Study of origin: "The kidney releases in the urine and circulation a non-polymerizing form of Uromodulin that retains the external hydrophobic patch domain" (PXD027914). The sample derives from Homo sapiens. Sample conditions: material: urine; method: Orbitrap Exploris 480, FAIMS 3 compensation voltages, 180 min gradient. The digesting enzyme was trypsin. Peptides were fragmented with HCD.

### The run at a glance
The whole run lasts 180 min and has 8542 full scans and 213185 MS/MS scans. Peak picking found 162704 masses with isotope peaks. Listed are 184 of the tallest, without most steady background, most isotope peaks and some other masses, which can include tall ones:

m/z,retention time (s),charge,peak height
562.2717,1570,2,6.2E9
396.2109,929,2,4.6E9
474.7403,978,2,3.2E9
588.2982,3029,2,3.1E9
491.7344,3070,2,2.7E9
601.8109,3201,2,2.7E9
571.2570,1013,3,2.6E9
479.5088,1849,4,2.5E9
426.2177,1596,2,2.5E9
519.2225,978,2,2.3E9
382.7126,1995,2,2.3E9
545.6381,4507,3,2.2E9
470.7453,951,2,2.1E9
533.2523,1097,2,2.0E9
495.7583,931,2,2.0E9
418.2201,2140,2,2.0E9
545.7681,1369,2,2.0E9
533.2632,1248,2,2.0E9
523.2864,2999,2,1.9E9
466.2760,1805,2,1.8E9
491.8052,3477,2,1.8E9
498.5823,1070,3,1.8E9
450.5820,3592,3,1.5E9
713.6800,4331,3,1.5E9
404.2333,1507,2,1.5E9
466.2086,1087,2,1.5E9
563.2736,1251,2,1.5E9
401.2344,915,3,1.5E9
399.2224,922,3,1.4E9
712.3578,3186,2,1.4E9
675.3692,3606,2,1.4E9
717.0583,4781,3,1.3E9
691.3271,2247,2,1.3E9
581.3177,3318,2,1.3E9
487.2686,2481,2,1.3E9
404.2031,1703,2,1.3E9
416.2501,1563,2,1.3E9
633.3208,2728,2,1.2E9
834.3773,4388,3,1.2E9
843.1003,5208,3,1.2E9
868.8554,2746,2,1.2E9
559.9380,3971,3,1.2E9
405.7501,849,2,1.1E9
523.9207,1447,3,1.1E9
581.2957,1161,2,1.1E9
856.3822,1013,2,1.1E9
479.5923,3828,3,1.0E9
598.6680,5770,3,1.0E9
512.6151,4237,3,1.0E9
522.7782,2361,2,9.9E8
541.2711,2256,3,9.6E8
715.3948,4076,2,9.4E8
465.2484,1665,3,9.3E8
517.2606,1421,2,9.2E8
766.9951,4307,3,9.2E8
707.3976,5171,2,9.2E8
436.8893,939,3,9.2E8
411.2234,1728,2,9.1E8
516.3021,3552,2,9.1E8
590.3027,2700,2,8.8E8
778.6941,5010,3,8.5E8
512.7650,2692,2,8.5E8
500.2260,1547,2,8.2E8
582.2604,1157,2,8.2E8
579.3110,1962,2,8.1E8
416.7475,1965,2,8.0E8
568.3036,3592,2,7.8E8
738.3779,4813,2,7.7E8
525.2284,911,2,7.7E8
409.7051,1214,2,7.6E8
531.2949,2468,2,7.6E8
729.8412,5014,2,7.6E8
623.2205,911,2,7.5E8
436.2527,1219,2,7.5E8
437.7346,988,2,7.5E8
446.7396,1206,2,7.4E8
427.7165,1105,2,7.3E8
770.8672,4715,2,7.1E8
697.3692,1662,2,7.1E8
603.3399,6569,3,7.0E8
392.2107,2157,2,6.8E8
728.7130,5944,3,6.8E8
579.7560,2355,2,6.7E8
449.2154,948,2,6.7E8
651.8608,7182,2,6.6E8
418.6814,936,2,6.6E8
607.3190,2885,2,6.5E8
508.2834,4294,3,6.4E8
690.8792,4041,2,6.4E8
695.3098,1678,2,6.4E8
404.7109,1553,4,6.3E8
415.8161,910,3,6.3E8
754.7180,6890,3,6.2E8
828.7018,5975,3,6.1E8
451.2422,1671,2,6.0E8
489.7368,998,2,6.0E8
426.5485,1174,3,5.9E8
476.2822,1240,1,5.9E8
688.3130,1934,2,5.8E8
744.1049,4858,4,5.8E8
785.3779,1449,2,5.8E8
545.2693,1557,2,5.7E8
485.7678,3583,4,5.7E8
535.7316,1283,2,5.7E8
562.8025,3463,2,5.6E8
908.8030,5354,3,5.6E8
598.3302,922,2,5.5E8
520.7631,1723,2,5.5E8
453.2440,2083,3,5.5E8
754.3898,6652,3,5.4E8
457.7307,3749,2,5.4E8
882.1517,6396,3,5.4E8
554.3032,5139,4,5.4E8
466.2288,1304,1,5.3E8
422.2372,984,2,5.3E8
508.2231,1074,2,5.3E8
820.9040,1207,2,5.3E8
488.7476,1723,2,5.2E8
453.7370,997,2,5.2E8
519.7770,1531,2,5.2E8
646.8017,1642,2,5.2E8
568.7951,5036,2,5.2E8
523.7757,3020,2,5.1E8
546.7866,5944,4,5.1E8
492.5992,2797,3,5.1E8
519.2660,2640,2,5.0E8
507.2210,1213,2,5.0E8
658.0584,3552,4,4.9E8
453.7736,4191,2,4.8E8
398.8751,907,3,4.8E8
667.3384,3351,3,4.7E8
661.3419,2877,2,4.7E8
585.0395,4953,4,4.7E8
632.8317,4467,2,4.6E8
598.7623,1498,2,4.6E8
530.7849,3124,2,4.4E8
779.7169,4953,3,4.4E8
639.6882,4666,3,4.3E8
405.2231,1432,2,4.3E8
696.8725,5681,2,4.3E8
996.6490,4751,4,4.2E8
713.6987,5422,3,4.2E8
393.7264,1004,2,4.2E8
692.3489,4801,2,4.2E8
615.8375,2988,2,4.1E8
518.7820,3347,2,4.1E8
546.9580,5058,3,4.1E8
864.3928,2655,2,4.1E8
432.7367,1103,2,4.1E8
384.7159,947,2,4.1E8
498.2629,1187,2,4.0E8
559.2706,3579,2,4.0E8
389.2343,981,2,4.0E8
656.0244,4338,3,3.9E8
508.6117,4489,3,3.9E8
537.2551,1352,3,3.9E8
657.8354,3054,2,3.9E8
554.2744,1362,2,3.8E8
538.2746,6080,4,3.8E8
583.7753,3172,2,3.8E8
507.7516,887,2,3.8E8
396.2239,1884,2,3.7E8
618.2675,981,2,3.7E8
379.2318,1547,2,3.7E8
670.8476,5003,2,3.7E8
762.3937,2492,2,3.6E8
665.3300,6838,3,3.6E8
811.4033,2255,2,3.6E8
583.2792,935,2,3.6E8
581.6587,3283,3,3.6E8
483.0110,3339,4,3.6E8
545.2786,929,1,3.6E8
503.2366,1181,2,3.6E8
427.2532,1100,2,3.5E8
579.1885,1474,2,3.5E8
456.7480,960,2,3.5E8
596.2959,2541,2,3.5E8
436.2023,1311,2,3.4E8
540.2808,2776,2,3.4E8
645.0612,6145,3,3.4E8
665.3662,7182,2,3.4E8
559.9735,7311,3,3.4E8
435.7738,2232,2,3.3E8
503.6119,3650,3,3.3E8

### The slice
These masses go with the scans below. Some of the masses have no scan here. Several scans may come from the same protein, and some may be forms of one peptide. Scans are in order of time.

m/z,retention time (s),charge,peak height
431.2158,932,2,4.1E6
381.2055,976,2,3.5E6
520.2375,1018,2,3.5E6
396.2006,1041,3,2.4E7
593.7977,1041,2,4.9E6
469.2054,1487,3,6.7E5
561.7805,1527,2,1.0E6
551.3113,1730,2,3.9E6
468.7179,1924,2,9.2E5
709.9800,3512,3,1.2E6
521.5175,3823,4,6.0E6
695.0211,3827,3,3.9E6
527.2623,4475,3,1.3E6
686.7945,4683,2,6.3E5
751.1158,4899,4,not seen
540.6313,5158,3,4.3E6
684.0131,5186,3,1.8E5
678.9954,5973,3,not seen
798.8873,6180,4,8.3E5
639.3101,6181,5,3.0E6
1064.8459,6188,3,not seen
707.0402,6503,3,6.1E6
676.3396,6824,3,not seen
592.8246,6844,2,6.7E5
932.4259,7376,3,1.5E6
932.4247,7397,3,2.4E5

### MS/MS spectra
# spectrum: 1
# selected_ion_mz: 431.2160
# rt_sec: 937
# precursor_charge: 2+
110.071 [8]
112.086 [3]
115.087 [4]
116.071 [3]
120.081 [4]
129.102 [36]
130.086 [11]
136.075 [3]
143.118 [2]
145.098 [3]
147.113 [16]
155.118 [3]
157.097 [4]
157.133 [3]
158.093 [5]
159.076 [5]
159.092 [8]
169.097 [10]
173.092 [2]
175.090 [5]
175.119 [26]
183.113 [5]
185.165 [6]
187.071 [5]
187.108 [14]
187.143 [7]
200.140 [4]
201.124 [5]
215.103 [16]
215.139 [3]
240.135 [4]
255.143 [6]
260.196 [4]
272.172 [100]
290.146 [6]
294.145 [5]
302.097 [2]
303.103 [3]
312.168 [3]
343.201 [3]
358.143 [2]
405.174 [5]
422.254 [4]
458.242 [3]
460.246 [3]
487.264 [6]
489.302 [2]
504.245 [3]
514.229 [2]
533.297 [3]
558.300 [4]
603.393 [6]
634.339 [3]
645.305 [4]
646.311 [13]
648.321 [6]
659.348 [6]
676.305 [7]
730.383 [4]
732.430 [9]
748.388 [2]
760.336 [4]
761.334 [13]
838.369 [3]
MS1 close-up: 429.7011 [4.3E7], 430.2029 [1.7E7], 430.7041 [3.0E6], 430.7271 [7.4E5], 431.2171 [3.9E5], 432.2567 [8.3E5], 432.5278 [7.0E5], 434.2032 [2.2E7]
Top hit: MATASAPGR
Assignment confidence: very likely
Source protein: Fibulin-7 (FBLN7, Q53RD9)
Peaks accounted for: 112.09 R-NH3 immonium; 158.09 y1-NH3+; 175.09 a2+; 175.12 y1+; 312.17 y3-NH3+; 487.26 y5+; 558.30 y6+; 659.35 y7+; 730.38 y8+

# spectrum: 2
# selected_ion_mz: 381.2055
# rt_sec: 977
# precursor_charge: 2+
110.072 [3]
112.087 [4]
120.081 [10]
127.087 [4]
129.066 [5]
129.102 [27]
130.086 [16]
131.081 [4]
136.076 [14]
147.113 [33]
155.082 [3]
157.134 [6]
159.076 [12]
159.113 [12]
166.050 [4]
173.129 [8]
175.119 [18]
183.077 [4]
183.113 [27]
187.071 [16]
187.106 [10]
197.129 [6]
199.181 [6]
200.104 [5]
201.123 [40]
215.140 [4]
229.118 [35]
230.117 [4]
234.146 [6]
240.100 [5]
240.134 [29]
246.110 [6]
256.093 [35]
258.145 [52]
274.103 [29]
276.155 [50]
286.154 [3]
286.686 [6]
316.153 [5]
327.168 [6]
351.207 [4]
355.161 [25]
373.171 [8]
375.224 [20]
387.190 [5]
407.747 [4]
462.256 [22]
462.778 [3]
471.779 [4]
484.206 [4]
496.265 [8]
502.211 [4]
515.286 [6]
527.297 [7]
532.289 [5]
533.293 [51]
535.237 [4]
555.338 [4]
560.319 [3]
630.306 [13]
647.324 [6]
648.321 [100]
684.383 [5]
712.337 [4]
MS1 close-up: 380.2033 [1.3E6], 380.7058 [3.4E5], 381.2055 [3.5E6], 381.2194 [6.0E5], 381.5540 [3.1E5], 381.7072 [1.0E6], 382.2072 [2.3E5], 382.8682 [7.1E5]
Top hit: IDASVEK
Assignment confidence: near certain
Source protein: Cubilin (CUBN, O60494)
Peaks accounted for: 129.10 y1-H2O+; 130.09 y1-NH3+; 131.08 int. AS-CO; 147.11 y1+; 159.08 int. AS; 159.11 int. SV-CO; 187.07 int. DA; 187.11 int. SV; 201.12 a2+; 229.12 b2+; 256.09 int. DAS-H2O; 258.15 y2-H2O+; 274.10 int. DAS; 276.16 y2+; 316.15 y6-NH3++; 373.17 int. DASV; 375.22 y3+; 387.19 b4+; 462.26 y4+; 515.29 y5-H2O+; 533.29 y5+; 630.31 y6-H2O+; 648.32 y6+

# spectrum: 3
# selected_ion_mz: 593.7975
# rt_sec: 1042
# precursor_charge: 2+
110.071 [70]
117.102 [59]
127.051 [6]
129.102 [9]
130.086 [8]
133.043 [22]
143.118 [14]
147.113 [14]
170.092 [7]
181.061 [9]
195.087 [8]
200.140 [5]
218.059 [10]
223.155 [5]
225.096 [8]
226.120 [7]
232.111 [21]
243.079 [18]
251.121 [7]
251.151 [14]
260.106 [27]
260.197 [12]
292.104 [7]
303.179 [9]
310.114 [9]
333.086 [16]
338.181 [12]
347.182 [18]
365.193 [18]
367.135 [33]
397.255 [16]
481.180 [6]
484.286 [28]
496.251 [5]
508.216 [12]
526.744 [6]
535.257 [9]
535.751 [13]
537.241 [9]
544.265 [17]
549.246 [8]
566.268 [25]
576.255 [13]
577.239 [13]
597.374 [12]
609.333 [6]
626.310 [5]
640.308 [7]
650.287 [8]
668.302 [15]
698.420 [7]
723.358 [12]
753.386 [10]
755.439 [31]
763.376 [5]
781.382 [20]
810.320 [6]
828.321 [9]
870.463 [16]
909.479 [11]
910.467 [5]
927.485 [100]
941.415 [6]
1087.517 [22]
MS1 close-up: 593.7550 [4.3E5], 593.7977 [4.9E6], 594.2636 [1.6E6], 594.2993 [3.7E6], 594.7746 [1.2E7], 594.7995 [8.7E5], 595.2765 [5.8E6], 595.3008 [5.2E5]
Top hit: VC(cam)GN(deam)GTISHIK
Assignment confidence: near certain
Source protein: Cubilin (CUBN, O60494)
Peaks accounted for: 110.07 H immonium; 129.10 y1-H2O+; 130.09 y1-NH3+; 133.04 C(cam) immonium; 147.11 y1+; 218.06 int. C(cam)G; 223.16 int. HI-CO; 225.10 int. SH; 232.11 a2+; 251.15 int. HI; 260.11 b2+; 260.20 y2+; 333.09 int. C(cam)GN(deam); 338.18 int. ISH; 397.26 y3+; 484.29 y4+; 535.26 y10-H2O++; 535.75 y10-NH3++; 544.27 y10++; 597.37 y5+; 698.42 y6+; 755.44 y7+; 870.46 y8+; 909.48 y9-H2O+; 910.47 y9-NH3+; 927.49 y9+; 1087.52 y10+

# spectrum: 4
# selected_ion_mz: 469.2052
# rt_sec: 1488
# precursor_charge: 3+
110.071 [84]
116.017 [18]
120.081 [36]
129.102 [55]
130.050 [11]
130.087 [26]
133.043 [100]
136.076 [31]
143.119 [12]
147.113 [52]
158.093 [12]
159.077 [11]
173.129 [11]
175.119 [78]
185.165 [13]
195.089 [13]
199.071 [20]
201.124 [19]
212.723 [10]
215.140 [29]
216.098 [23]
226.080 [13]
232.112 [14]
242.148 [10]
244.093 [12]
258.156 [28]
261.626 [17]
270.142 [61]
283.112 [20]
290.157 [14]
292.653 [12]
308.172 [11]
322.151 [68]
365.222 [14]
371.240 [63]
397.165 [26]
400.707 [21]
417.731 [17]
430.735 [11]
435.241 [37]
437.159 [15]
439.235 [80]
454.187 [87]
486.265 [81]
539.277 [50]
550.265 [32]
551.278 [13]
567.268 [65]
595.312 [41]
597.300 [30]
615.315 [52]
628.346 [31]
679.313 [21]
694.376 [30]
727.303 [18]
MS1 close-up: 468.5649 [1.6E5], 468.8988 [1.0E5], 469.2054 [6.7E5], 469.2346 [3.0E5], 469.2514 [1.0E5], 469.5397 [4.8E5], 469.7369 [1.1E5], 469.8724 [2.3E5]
Top hit: C(cam)VHGIC(cam)EDLM(ox)R
Assignment confidence: near certain
Source protein: Cubilin (CUBN, O60494)
Peaks accounted for: 110.07 H immonium; 133.04 a1+; 158.09 y1-NH3+; 175.12 y1+; 232.11 a2+; 258.16 y2-CH4SO+; 308.17 int. HGI; 322.15 y2+; 371.24 y3-CH4SO+; 397.17 b3+; 435.24 y3+; 454.19 b4+; 486.27 y4-CH4SO+; 539.28 a5+; 550.27 y4+; 567.27 b5+; 615.32 y5-CH4SO+; 679.31 y5+; 727.30 b6+

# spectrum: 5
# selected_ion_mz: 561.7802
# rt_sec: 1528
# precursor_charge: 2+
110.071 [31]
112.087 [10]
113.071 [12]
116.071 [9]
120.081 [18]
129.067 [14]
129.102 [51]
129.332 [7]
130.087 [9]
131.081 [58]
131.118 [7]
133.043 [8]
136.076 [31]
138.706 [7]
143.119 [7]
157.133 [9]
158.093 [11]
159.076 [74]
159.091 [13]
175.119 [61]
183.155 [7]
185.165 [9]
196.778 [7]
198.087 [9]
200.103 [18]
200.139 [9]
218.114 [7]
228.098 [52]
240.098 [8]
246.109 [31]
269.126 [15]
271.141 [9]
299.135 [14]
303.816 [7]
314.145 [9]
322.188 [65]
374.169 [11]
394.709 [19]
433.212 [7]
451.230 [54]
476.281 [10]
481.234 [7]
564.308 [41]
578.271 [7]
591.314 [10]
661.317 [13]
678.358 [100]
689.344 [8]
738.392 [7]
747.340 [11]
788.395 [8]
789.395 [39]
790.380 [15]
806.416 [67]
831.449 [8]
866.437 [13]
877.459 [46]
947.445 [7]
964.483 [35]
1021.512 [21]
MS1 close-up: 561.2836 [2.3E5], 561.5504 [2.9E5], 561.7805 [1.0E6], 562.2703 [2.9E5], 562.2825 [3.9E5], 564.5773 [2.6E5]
Top hit: TGSAQNIEFR
Assignment confidence: near certain
Source protein: Cubilin (CUBN, O60494)
Peaks accounted for: 112.09 R-NH3 immonium; 120.08 F immonium; 131.08 a2+; 158.09 y1-NH3+; 159.08 b2+; 175.12 y1+; 200.10 int. AQ; 218.11 a3+; 228.10 b3-H2O+; 246.11 b3+; 299.14 b4-H2O+; 314.15 int. AQN; 322.19 y2+; 394.71 y6-H2O++; 451.23 y3+; 678.36 y5+; 789.40 y6-NH3+; 806.42 y6+; 877.46 y7+; 964.48 y8+; 1021.51 y9+

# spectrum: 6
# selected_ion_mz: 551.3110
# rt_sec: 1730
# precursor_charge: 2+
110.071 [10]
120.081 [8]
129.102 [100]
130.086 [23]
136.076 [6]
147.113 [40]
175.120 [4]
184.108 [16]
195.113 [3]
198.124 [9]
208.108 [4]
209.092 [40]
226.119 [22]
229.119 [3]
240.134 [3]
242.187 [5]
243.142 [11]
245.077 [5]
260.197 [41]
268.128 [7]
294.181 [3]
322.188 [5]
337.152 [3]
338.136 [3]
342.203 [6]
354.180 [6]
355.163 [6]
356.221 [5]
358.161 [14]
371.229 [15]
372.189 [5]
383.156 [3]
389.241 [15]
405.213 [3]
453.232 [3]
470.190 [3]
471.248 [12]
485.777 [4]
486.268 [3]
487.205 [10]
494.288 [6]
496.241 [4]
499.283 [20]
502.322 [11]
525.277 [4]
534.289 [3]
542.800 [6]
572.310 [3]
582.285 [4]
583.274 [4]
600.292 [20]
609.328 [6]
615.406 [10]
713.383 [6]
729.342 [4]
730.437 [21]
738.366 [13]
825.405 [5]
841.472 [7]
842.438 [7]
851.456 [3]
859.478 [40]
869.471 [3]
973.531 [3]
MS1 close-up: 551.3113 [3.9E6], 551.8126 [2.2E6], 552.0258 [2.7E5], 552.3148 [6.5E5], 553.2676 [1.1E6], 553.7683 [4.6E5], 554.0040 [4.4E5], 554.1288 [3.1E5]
Top hit: NKEDIIELK
Assignment confidence: near certain
Source protein: Cubilin (CUBN, O60494)
Peaks accounted for: 129.10 y1-H2O+; 130.09 y1-NH3+; 147.11 y1+; 226.12 b2-NH3+; 229.12 int. DI; 242.19 y2-H2O+; 243.14 b2+; 245.08 int. ED; 260.20 y2+; 342.20 int. DII; 354.18 b3-H2O+; 355.16 b3-NH3+; 356.22 int. IIE; 358.16 int. EDI; 371.23 y3-H2O+; 372.19 b3+; 389.24 y3+; 470.19 b4-NH3+; 471.25 int. EDII; 485.78 y8-NH3++; 487.21 b4+; 494.29 y8++; 502.32 y4+; 542.80 prec-NH3++; 582.29 b5-H2O+; 583.27 b5-NH3+; 600.29 b5+; 615.41 y5+; 713.38 b6+; 730.44 y6+; 825.41 b7-NH3+; 841.47 y7-H2O+; 842.44 b7+; 859.48 y7+

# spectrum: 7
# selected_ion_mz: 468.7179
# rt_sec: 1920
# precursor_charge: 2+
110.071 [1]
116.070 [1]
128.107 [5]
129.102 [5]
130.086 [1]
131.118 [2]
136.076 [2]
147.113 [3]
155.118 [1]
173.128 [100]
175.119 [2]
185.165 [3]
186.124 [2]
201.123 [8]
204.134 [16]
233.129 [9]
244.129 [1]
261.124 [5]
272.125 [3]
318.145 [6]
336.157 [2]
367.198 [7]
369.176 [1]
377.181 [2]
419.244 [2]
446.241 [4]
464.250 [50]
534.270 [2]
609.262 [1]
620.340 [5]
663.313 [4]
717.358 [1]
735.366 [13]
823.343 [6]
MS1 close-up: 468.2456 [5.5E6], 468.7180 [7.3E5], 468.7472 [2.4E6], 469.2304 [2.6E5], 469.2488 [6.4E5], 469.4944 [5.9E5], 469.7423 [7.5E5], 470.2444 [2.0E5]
Top hit: IC(cam)EDLMR
Assignment confidence: very likely
Source protein: Cubilin (CUBN, O60494)
Peaks accounted for: 175.12 y1+; 419.24 y3+; 534.27 y4+; 663.31 y5+; 823.34 y6+

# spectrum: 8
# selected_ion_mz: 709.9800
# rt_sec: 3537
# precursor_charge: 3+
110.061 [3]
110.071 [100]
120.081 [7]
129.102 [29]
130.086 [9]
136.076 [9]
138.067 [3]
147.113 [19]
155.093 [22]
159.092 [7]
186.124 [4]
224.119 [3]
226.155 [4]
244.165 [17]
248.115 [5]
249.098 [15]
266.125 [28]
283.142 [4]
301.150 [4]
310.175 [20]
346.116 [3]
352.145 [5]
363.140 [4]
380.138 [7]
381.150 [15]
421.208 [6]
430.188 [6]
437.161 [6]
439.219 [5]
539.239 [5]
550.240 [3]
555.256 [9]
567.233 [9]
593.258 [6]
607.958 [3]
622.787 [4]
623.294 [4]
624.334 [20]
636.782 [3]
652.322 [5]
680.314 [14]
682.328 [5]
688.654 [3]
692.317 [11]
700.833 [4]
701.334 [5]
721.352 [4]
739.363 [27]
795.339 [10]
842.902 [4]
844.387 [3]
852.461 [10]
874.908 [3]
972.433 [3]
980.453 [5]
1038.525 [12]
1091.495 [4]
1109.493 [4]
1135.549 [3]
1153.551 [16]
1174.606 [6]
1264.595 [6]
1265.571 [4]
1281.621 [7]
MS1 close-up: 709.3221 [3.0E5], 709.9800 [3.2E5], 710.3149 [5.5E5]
Top hit: C(pyrocam)VHGIC(cam)EDLM(ox)REQAGEPK
Assignment confidence: toss-up
Source protein: Cubilin (CUBN, O60494), if the peptide is right
Peaks accounted for: 110.07 H immonium; 129.10 y1-H2O+; 130.09 y1-NH3+; 147.11 y1+; 226.16 y2-H2O+; 244.17 y2+; 352.15 a3+; 380.14 b3+; 437.16 b4+; 550.24 b5+; 700.83 y12-H2O++; 701.33 y12-H2O++ isotope; 842.90 y15-CH4SO++; 874.91 y15++; 1174.61 y10+

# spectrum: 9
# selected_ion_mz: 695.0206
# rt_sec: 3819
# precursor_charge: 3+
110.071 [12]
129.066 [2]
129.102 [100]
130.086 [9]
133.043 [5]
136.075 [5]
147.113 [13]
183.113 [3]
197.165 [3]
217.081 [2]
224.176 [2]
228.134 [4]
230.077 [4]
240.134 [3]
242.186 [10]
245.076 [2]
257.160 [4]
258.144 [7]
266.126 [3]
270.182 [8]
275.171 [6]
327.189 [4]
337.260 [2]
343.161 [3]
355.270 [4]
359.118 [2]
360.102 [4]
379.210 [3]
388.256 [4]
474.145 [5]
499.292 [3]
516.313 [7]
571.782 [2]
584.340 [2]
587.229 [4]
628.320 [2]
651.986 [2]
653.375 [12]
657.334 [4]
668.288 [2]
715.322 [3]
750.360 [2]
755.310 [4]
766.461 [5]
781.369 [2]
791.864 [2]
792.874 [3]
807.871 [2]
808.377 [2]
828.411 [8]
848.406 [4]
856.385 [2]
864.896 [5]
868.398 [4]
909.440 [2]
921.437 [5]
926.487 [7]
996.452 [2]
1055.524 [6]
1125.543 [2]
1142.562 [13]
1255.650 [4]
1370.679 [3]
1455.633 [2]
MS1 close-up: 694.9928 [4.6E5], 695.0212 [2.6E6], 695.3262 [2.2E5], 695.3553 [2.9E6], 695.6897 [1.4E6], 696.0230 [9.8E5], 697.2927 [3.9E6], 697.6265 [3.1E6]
Top hit: IKLNDEDLSEC(cam)LHQIQK
Assignment confidence: near certain
Source protein: Cubilin (CUBN, O60494)
Peaks accounted for: 110.07 H immonium; 129.10 y1-H2O+; 130.09 y1-NH3+; 133.04 C(cam) immonium; 147.11 y1+; 217.08 int. SE; 224.18 b2-H2O+; 228.13 int. LN; 230.08 int. ND; 242.19 b2+; 245.08 int. DE; 257.16 y2-H2O+; 258.14 y2-NH3+; 266.13 int. HQ; 275.17 y2+; 327.19 y5++; 337.26 b3-H2O+; 343.16 int. LND; 355.27 b3+; 359.12 int. NDE; 360.10 int. DED; 379.21 int. LHQ; 388.26 y3+; 474.15 int. NDED; 499.29 y4-NH3+; 516.31 y4+; 571.78 y9++; 584.34 b5+; 628.32 y10++; 653.38 y5+; 750.36 y12++; 766.46 y6+; 807.87 y13++; 808.38 y13++ isotope; 828.41 b7+; 848.41 b14++; 856.39 y14-NH3++; 864.90 y14++; 921.44 y15++; 926.49 y7+; 1055.52 y8+; 1125.54 y9-NH3+; 1142.56 y9+; 1255.65 y10+; 1370.68 y11+

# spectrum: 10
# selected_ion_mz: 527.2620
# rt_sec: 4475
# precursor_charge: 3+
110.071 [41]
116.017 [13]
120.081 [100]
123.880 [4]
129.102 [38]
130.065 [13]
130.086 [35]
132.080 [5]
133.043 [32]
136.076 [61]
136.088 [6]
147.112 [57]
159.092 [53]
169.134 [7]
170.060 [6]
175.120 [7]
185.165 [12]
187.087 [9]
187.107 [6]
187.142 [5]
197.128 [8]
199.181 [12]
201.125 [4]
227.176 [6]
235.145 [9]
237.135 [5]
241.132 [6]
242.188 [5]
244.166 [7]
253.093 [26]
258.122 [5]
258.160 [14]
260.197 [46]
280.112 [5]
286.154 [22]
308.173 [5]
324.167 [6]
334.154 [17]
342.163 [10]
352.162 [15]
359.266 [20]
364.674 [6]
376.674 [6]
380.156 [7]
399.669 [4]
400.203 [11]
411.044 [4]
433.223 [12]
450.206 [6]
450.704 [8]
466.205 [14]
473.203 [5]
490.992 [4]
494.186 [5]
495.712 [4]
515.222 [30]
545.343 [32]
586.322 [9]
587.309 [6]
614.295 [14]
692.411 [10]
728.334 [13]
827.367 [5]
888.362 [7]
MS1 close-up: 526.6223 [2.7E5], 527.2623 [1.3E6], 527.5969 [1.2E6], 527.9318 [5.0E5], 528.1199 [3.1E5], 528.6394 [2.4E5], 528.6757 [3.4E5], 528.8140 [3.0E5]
Top hit: YVHDVNC(cam)FWVIK
Assignment confidence: near certain
Source protein: Cubilin (CUBN, O60494)
Peaks accounted for: 110.07 H immonium; 120.08 F immonium; 129.10 y1-H2O+; 130.09 y1-NH3+; 133.04 C(cam) immonium; 136.08 Y immonium; 147.11 y1+; 159.09 W immonium; 235.15 a2+; 237.14 int. VH; 253.09 int. HD; 258.16 int. WV-CO; 260.20 y2+; 286.15 int. WV; 334.15 int. FW; 352.16 int. VHD; 359.27 y3+; 364.67 b6++; 400.20 b3+; 433.22 int. FWV; 466.21 int. HDVN; 494.19 int. C(cam)FW; 515.22 b4+; 545.34 y4+; 614.30 b5+; 692.41 y5+; 728.33 b6+; 888.36 b7+

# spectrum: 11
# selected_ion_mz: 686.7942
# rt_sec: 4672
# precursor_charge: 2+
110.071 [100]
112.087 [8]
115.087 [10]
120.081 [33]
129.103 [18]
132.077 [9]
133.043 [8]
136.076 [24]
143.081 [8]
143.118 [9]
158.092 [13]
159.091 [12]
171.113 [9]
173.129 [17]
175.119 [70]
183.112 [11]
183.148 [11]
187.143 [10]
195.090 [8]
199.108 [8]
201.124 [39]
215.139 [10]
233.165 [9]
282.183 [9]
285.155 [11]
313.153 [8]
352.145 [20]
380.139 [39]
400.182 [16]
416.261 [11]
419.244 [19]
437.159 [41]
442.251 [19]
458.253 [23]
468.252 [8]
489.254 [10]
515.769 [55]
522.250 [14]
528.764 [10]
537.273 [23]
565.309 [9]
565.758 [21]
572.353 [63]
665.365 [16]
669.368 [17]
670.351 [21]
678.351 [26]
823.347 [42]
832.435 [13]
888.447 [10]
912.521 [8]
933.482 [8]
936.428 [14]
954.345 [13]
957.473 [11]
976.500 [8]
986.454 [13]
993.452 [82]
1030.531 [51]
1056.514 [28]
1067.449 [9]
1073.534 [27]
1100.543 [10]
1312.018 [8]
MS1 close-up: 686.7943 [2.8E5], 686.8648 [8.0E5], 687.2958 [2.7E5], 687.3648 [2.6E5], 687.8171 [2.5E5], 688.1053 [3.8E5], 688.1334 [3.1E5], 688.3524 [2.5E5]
Relative to scan 7, this peptide measures about 436.15 Da heavier. Recurring here: scan 7's y1+, y3+ and y6+.
Top hit: C(pyrocam)VHGIC(cam)EDLMR
Assignment confidence: likely
Source protein: Cubilin (CUBN, O60494), if the peptide is right
Peaks accounted for: 110.07 H immonium; 112.09 R-NH3 immonium; 133.04 C(cam) immonium; 158.09 y1-NH3+; 175.12 y1+; 352.15 a3+; 380.14 b3+; 419.24 y3+; 437.16 b4+; 565.76 y9++; 823.35 y6+; 936.43 y7+; 954.35 b8+; 993.45 y8+

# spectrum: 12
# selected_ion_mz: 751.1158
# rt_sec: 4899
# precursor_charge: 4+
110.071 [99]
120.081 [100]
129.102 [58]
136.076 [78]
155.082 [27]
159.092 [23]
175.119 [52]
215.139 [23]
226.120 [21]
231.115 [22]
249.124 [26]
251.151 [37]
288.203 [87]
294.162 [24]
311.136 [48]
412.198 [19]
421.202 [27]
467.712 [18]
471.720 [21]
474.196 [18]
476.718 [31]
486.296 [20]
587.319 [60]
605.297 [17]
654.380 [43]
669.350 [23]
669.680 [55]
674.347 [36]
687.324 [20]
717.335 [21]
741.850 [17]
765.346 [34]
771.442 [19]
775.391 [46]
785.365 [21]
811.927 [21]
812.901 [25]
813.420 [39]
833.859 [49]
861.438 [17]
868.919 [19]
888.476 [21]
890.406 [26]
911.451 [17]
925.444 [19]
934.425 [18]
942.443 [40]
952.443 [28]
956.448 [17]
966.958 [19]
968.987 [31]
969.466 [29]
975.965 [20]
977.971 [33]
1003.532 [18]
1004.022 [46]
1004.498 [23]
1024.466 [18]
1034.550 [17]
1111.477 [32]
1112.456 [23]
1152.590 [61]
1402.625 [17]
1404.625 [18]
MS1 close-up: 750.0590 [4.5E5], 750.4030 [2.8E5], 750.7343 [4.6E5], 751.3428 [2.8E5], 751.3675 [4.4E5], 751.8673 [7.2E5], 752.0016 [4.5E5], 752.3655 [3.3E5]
Top hit: IHFHSDSQISDQGFHITYLTSPSDLR
Assignment confidence: very likely
Source protein: Cubilin (CUBN, O60494)
Peaks accounted for: 110.07 H immonium; 120.08 F immonium; 136.08 Y immonium; 175.12 y1+; 215.14 int. IT; 251.15 b2+; 288.20 y2+; 294.16 y5++; 467.71 b8-H2O++; 476.72 b8++; 587.32 y5+; 674.35 y6+; 775.39 y7+; 888.48 y8+; 925.44 b16++; 934.43 b8-H2O+; 952.44 b8+; 966.96 b17-H2O++; 968.99 y17++; 975.97 b17++; 1152.59 y10+

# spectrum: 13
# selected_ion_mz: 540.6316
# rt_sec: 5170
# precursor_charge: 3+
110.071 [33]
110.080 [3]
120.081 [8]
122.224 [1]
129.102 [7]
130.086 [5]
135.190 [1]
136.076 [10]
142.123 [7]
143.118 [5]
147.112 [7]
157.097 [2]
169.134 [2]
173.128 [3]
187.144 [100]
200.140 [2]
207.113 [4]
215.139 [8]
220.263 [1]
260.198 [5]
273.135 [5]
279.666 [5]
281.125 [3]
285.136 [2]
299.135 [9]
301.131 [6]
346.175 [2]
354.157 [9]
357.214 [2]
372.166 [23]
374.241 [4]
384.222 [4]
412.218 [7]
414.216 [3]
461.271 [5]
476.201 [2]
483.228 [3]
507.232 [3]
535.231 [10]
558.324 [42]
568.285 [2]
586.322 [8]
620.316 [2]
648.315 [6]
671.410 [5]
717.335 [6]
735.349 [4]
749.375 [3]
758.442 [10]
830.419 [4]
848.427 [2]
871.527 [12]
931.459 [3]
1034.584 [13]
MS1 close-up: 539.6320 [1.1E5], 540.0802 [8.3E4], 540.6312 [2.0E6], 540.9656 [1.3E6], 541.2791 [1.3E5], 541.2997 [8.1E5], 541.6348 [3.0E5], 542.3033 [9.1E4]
Top hit: TISFHYLSLPSNLK
Assignment confidence: near certain
Source protein: Fibulin-7 (FBLN7, Q53RD9)
Peaks accounted for: 110.07 H immonium; 120.08 F immonium; 129.10 y1-H2O+; 130.09 y1-NH3+; 136.08 Y immonium; 147.11 y1+; 187.14 a2+; 215.14 b2+; 260.20 y2+; 273.14 int. HY-CO; 279.67 y5++; 281.13 int. PSN-H2O; 285.14 int. FH; 299.14 int. PSN; 301.13 int. HY; 354.16 int. SFH-H2O; 357.21 y3-NH3+; 372.17 int. SFH; 374.24 y3+; 412.22 int. LPSN; 414.22 int. HYL; 461.27 y4+; 535.23 int. SFHY; 558.32 y5+; 568.29 b5-H2O+; 586.32 y10++; 671.41 y6+; 749.38 b6+; 758.44 y7+; 871.53 y8+; 931.46 b8-H2O+; 1034.58 y9+

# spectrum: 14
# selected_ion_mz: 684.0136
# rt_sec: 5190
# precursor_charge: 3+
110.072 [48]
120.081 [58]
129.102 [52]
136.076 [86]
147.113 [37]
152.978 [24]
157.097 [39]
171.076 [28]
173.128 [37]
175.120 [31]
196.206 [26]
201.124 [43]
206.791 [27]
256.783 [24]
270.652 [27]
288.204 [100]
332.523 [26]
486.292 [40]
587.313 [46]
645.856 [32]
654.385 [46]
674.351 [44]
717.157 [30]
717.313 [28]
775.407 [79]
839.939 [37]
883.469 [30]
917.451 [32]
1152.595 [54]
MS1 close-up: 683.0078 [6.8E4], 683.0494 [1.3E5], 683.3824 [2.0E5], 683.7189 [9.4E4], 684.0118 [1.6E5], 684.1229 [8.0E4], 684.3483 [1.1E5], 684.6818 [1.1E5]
Against scan 12, the neutral mass is about 951.42 Da lighter. Recurring here: that scan's y1+, y2+, y5+, y6+ and y10+.
Top hit: ISDQGFHITYLTSPSDLR
Assignment confidence: very likely
Source protein: Cubilin (CUBN, O60494)
Peaks accounted for: 110.07 H immonium; 120.08 F immonium; 136.08 Y immonium; 173.13 a2+; 175.12 y1+; 201.12 b2+; 288.20 y2+; 587.31 y5+; 674.35 y6+; 1152.60 y10+

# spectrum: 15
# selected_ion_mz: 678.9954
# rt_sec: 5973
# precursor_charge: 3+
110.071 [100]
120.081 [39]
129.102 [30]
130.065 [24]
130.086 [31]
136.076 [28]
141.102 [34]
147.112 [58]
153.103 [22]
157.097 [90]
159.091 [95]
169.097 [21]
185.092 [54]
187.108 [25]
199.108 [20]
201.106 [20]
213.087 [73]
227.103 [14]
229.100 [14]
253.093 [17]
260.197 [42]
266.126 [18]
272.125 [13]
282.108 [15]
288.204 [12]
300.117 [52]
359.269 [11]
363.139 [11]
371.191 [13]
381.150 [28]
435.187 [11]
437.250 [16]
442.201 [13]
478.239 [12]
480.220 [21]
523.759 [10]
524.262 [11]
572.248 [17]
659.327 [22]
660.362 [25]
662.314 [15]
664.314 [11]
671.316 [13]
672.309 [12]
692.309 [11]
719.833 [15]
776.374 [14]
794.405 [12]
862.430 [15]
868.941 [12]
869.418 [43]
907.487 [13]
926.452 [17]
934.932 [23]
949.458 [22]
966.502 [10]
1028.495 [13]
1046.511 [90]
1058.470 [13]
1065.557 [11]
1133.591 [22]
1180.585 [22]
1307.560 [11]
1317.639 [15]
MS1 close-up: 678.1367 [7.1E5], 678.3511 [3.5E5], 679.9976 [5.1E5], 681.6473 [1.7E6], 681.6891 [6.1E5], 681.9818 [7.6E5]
Compared with scan 10, the neutral mass is about 455.20 Da heavier. Shared peaks include that scan's y1+, y2+ and y3+.
Top hit: SPDVGYVHDVNC(cam)FWVIK
Assignment confidence: near certain
Source protein: Cubilin (CUBN, O60494)
Peaks accounted for: 110.07 H immonium; 120.08 F immonium; 129.10 y1-H2O+; 130.09 y1-NH3+; 136.08 Y immonium; 147.11 y1+; 157.10 a2+; 159.09 W immonium; 185.09 b2+; 213.09 int. PD; 253.09 int. HD; 260.20 y2+; 272.13 a3+; 282.11 b3-H2O+; 300.12 b3+; 359.27 y3+; 435.19 int. DVGY; 659.33 y10++; 949.46 y7-NH3+; 966.50 y7+; 1065.56 y8+; 1180.59 y9+; 1317.64 y10+

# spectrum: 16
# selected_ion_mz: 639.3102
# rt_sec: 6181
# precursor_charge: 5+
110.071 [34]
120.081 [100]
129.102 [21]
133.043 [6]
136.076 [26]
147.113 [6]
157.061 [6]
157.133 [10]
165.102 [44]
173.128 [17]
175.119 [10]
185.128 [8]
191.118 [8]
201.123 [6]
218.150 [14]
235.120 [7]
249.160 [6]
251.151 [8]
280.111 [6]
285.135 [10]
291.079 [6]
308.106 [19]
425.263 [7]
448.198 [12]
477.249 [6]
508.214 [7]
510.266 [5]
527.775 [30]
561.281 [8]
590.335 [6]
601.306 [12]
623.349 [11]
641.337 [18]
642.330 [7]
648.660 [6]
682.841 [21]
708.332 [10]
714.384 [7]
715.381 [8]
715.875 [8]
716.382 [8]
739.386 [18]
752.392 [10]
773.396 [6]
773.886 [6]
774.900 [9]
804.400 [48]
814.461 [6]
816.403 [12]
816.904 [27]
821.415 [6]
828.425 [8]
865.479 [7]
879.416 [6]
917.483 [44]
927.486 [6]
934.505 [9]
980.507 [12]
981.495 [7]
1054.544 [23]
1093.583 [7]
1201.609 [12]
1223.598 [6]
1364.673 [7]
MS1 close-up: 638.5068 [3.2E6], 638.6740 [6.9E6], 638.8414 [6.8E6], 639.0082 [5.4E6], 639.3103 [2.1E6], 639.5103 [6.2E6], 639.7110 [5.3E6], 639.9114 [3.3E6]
Top hit: FC(cam)GSSLPHELLSSDNALYFHLYSEHLR
Assignment confidence: near certain
Source protein: Cubilin (CUBN, O60494)
Peaks accounted for: 110.07 H immonium; 120.08 F immonium; 133.04 C(cam) immonium; 136.08 Y immonium; 173.13 int. SL-CO; 175.12 y1+; 201.12 int. SL; 235.12 int. PH; 251.15 int. HL; 280.11 a2+; 285.14 int. FH; 308.11 b2+; 425.26 y3+; 448.20 int. YFH; 477.25 int. LPHE; 508.21 b9++; 527.78 y8++; 561.28 int. LYFH; 601.31 y9++; 641.34 y5+; 682.84 y10++; 708.33 b13++; 739.39 y11++; 774.90 y12++; 804.40 y6+; 917.48 y7+; 1054.54 y8+; 1201.61 y9+; 1223.60 b11-H2O+; 1364.67 y10+
Likely interfering peptide: LALDIEIATYR, charge 2, m/z 639.36; its peaks: 185.13 b2+; 510.27 y4+; 623.35 y5+; 752.39 y6+; 865.48 y7+; 980.51 y8+; 1093.58 y9+

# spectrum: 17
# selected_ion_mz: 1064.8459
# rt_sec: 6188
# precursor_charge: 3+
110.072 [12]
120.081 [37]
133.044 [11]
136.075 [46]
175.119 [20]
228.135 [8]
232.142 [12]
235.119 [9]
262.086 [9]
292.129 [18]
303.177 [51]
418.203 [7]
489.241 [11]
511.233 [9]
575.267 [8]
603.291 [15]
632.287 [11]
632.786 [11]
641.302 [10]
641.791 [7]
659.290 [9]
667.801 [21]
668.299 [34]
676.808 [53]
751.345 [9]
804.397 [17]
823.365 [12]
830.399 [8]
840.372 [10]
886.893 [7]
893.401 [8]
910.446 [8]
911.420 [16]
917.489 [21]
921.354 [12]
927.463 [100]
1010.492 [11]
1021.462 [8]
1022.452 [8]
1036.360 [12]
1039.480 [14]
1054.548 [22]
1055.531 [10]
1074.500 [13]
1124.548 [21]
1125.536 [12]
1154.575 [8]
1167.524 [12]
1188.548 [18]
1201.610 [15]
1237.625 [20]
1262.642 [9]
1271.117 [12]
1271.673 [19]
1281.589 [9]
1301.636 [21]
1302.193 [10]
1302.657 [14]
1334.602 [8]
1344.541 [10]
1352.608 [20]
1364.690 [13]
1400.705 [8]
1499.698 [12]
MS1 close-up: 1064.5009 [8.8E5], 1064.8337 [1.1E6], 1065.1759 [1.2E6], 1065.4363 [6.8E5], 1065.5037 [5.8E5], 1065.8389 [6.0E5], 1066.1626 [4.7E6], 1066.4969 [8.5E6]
The same neutral mass as scan 16, in a different charge state and at about the same time. Recurring here: scan 16's y1+, y6+, y7+, y8+, y9+ and y10+.
Top hit: FC(cam)GSSLPHELLSSDNALYFHLYSEHLR
Assignment confidence: very likely
Source protein: Cubilin (CUBN, O60494)
Peaks accounted for: 110.07 H immonium; 120.08 F immonium; 133.04 C(cam) immonium; 136.08 Y immonium; 175.12 y1+; 804.40 y6+; 917.49 y7+; 1054.55 y8+; 1201.61 y9+; 1271.12 y21++; 1364.69 y10+

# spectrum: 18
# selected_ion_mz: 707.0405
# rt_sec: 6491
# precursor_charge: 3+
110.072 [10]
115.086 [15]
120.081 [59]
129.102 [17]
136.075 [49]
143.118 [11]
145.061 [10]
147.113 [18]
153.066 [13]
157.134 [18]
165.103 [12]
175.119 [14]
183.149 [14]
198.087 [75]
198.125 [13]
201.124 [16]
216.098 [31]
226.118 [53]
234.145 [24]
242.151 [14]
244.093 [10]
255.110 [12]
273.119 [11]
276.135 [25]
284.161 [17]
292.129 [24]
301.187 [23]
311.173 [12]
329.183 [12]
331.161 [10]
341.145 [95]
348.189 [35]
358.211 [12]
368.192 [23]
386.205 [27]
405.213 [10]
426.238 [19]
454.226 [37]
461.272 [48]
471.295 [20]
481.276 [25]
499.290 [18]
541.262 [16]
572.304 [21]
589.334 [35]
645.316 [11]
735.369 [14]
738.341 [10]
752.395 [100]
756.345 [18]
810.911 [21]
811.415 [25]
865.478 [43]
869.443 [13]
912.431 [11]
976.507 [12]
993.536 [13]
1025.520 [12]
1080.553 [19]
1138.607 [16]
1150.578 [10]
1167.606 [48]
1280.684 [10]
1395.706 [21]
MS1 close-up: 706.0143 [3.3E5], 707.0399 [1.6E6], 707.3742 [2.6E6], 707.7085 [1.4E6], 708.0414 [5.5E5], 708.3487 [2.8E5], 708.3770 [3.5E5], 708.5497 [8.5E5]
Top hit: GSAIGLPQN(deam)ISSQIYQLNSK
Assignment confidence: very likely
Runners-up: GSAIGLPQ(deam)NISSQIYQLNSK - long shot
Too few site-determining ions to place the modification firmly.
Source protein: Cubilin (CUBN, O60494)
Fragments explained for the first candidate: 129.10 y1-H2O+; 136.08 Y immonium; 145.06 b2+; 147.11 y1+; 198.09 b3-H2O+; 198.13 int. PQ-CO; 201.12 int. IS; 216.10 b3+; 226.12 int. PQ; 234.15 y2+; 242.15 int. QI; 244.09 int. QN(deam); 292.13 int. YQ; 301.19 a4+; 311.17 b4-H2O+; 329.18 b4+; 331.16 y3-NH3+; 341.15 int. PQN(deam); 348.19 y3+; 358.21 a5+; 368.19 b5-H2O+; 386.21 b5+; 405.21 int. QIY; 461.27 y4+; 471.30 a6+; 481.28 b6-H2O+; 499.29 b6+; 541.26 int. PQN(deam)IS; 572.30 y5-NH3+; 589.33 y5+; 735.37 y6-NH3+; 752.40 y6+; 810.91 y14++; 811.42 y14++ isotope; 865.48 y7+; 976.51 y8-NH3+; 993.54 y8+; 1150.58 y10-NH3+; 1167.61 y10+; 1280.68 y11+; 1395.71 y12+

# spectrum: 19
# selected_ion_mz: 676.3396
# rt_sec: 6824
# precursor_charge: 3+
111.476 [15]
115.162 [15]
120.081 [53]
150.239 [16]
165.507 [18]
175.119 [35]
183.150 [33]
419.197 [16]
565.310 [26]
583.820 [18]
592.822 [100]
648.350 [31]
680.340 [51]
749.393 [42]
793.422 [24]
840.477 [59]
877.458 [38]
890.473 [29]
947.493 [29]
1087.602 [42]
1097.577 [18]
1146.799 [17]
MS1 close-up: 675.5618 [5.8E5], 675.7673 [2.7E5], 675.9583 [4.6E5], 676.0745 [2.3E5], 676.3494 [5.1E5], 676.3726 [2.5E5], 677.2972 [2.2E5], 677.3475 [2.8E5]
Top hit: FC(cam)TTFSVPPLQTTGPFAR
Assignment confidence: very likely
Source protein: Cubilin (CUBN, O60494)
Peaks accounted for: 120.08 F immonium; 175.12 y1+; 583.82 y11-H2O++; 592.82 y11++; 648.35 y6+; 749.39 y7+; 877.46 y8+; 1087.60 y10+
Likely interfering peptide: LIRDVWGIEGPIDAAFTR, charge 3, m/z 677.03; its peaks: 565.31 y5+; 680.34 y6+; 793.42 y7+; 840.48 b7+; 890.47 y8+; 947.49 y9+

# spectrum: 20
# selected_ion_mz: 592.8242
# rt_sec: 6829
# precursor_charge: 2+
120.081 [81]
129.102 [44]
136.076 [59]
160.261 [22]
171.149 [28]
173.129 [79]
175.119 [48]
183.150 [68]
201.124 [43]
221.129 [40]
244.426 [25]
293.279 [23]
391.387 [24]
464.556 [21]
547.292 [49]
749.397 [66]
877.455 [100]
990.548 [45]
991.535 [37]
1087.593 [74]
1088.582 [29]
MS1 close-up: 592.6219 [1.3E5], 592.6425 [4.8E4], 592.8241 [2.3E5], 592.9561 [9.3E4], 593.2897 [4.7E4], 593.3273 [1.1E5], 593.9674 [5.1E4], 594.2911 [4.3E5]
Compared with scan 19, the neutral mass is about 842.36 Da lighter. Recurring here: scan 19's y1+, y7+, y8+ and y10+.
Top hit: PPLQTTGPFAR
Assignment confidence: near certain
Source protein: Cubilin (CUBN, O60494)
Peaks accounted for: 120.08 F immonium; 175.12 y1+; 749.40 y7+; 877.46 y8+; 990.55 y9+; 1087.59 y10+

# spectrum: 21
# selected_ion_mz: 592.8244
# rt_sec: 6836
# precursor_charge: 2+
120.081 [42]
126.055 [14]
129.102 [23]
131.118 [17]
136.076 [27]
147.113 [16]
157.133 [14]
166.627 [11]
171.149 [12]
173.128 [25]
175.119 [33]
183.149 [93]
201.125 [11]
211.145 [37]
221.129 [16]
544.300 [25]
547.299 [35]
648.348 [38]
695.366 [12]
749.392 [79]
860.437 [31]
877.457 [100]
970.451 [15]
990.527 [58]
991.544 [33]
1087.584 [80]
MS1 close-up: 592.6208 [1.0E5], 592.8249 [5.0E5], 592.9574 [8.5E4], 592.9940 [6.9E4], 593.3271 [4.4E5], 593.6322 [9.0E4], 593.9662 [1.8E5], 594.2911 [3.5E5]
The same precursor as scan 20 and at about the same time. Shared peaks include that scan's y1+, y7+, y8+, y9+ and y10+.
Top hit: PPLQTTGPFAR
Assignment confidence: near certain
Source protein: Cubilin (CUBN, O60494)
Peaks accounted for: 120.08 F immonium; 175.12 y1+; 183.15 int. PL-CO; 211.15 int. PL; 544.30 y10++; 547.30 y5+; 648.35 y6+; 695.37 b7+; 749.39 y7+; 860.44 y8-NH3+; 877.46 y8+; 990.53 y9+; 1087.58 y10+

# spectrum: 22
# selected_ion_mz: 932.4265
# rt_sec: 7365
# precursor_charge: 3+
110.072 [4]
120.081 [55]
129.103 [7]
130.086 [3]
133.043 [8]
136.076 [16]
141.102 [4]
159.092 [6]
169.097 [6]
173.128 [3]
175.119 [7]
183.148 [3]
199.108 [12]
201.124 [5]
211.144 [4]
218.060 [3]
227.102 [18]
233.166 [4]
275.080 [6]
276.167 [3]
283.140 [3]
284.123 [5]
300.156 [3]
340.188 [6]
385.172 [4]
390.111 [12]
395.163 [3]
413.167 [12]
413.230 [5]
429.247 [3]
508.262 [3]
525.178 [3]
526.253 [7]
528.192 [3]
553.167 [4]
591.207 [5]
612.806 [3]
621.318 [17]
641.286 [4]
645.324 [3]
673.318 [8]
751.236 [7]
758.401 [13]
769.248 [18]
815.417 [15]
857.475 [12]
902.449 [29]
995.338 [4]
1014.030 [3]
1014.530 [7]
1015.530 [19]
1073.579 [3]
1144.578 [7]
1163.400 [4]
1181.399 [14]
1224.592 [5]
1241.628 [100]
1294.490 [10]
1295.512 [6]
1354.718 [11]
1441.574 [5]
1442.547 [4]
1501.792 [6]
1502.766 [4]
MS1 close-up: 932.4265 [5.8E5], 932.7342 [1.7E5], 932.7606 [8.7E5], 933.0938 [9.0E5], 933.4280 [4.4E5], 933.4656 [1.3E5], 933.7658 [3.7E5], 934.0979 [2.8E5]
Top hit: C(cam)GGN(deam)YTDPEGELFLPELSGPFTHTR
Assignment confidence: near certain
Source protein: Cubilin (CUBN, O60494)
Peaks accounted for: 110.07 H immonium; 120.08 F immonium; 133.04 a1+; 136.08 Y immonium; 173.13 int. LS-CO; 175.12 y1+; 183.15 int. LP-CO; 199.11 int. PE-CO; 201.12 int. LS; 211.14 int. LP; 218.06 b2+; 227.10 int. PE; 275.08 b3+; 276.17 y2+; 284.12 int. PEG; 300.16 int. GEL; 340.19 int. LPE; 390.11 b4+; 413.17 int. PEGE; 413.23 y3+; 508.26 y9++; 525.18 a5+; 526.25 int. PEGEL; 553.17 b5+; 612.81 y11-NH3++; 621.32 y11++; 673.32 int. PEGELF; 751.24 b7-H2O+; 758.40 y6+; 769.25 b7+; 815.42 y7+; 902.45 y8+; 995.34 b9+; 1014.03 y18++; 1014.53 y18++ isotope; 1015.53 y9+; 1144.58 y10+; 1163.40 b11-H2O+; 1181.40 b11+; 1224.59 y11-NH3+; 1241.63 y11+; 1294.49 b12+; 1354.72 y12+; 1441.57 b13+; 1501.79 y13+

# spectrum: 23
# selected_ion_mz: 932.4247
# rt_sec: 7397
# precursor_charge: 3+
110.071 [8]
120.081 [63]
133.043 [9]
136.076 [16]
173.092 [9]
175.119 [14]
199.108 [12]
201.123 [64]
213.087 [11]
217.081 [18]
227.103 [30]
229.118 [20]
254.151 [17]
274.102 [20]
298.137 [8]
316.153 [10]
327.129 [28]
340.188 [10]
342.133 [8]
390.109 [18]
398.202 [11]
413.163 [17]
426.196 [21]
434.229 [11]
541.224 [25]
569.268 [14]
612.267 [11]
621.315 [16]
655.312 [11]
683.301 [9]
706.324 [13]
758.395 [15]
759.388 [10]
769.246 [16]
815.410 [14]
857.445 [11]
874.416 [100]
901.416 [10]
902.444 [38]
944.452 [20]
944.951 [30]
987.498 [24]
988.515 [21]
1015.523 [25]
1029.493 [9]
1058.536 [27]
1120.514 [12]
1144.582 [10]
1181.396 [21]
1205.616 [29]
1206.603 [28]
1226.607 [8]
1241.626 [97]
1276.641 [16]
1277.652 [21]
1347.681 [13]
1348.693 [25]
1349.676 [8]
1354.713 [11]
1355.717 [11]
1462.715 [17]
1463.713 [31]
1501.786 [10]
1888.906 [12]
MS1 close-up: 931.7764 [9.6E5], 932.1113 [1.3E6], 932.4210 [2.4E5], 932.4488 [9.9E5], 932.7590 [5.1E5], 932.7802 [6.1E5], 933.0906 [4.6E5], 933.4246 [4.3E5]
Same precursor as scan 22. Shared peaks include scan 22's y7+, y8+, y9+, y10+, y11+, y11++, y12+ and y13+.
Top hit: C(cam)GGN(deam)YTDPEGELFLPELSGPFTHTR
Assignment confidence: very likely
Source protein: Cubilin (CUBN, O60494)
Peaks accounted for: 110.07 H immonium; 120.08 F immonium; 133.04 a1+; 136.08 Y immonium; 175.12 y1+; 340.19 int. LPE; 342.13 int. DPE; 390.11 b4+; 413.16 int. PEGE; 621.32 y11++; 758.40 y6+; 769.25 b7+; 815.41 y7+; 902.44 y8+; 1015.52 y9+; 1144.58 y10+; 1181.40 b11+; 1241.63 y11+; 1354.71 y12+; 1355.72 y12+ isotope; 1501.79 y13+

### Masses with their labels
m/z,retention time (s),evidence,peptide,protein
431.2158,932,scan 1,MATASAPGR,FBLN7
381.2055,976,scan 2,IDASVEK,CUBN
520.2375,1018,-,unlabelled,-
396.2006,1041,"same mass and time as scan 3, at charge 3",VC(cam)GN(deam)GTISHIK,CUBN
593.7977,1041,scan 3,VC(cam)GN(deam)GTISHIK,CUBN
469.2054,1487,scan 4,C(cam)VHGIC(cam)EDLM(ox)R,CUBN
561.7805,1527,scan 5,TGSAQNIEFR,CUBN
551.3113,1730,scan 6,NKEDIIELK,CUBN
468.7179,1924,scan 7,IC(cam)EDLMR,CUBN
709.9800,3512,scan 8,C(pyrocam)VHGIC(cam)EDLM(ox)REQAGEPK (only a guess),"CUBN, if the peptide is right"
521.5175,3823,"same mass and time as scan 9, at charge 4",IKLNDEDLSEC(cam)LHQIQK,CUBN
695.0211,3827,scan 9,IKLNDEDLSEC(cam)LHQIQK,CUBN
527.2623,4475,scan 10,YVHDVNC(cam)FWVIK,CUBN
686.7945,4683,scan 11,C(pyrocam)VHGIC(cam)EDLMR (uncertain),"CUBN, if the peptide is right"
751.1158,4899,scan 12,IHFHSDSQISDQGFHITYLTSPSDLR,CUBN
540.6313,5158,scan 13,TISFHYLSLPSNLK,FBLN7
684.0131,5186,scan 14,ISDQGFHITYLTSPSDLR,CUBN
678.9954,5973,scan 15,SPDVGYVHDVNC(cam)FWVIK,CUBN
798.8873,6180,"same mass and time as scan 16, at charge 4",FC(cam)GSSLPHELLSSDNALYFHLYSEHLR,CUBN
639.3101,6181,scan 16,FC(cam)GSSLPHELLSSDNALYFHLYSEHLR,CUBN
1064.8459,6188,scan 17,FC(cam)GSSLPHELLSSDNALYFHLYSEHLR,CUBN
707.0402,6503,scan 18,GSAIGLPQN(deam)ISSQIYQLNSK (site uncertain),CUBN
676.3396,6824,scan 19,FC(cam)TTFSVPPLQTTGPFAR,CUBN
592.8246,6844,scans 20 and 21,PPLQTTGPFAR,CUBN
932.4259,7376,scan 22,C(cam)GGN(deam)YTDPEGELFLPELSGPFTHTR,CUBN
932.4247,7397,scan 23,C(cam)GGN(deam)YTDPEGELFLPELSGPFTHTR,CUBN

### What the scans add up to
- Scans 1 and 13: 2 peptides of Fibulin-7 (FBLN7, Q53RD9). These scans cover residues 336-349 and 357-365 of its 439 residues.
- Scans 2, 3, 4, 5, 6, 7, 9, 10, 12, 14, 15, 16, 17, 18, 19, 20, 21, 22 and 23: 16 peptides of Cubilin (CUBN, O60494). These scans cover residues 55-64, 71-116, 225-235, 489-505, 548-574, 664-732, 778-788 and 800-806 of its 3623 residues. Scans 8 and 11 may belong here too.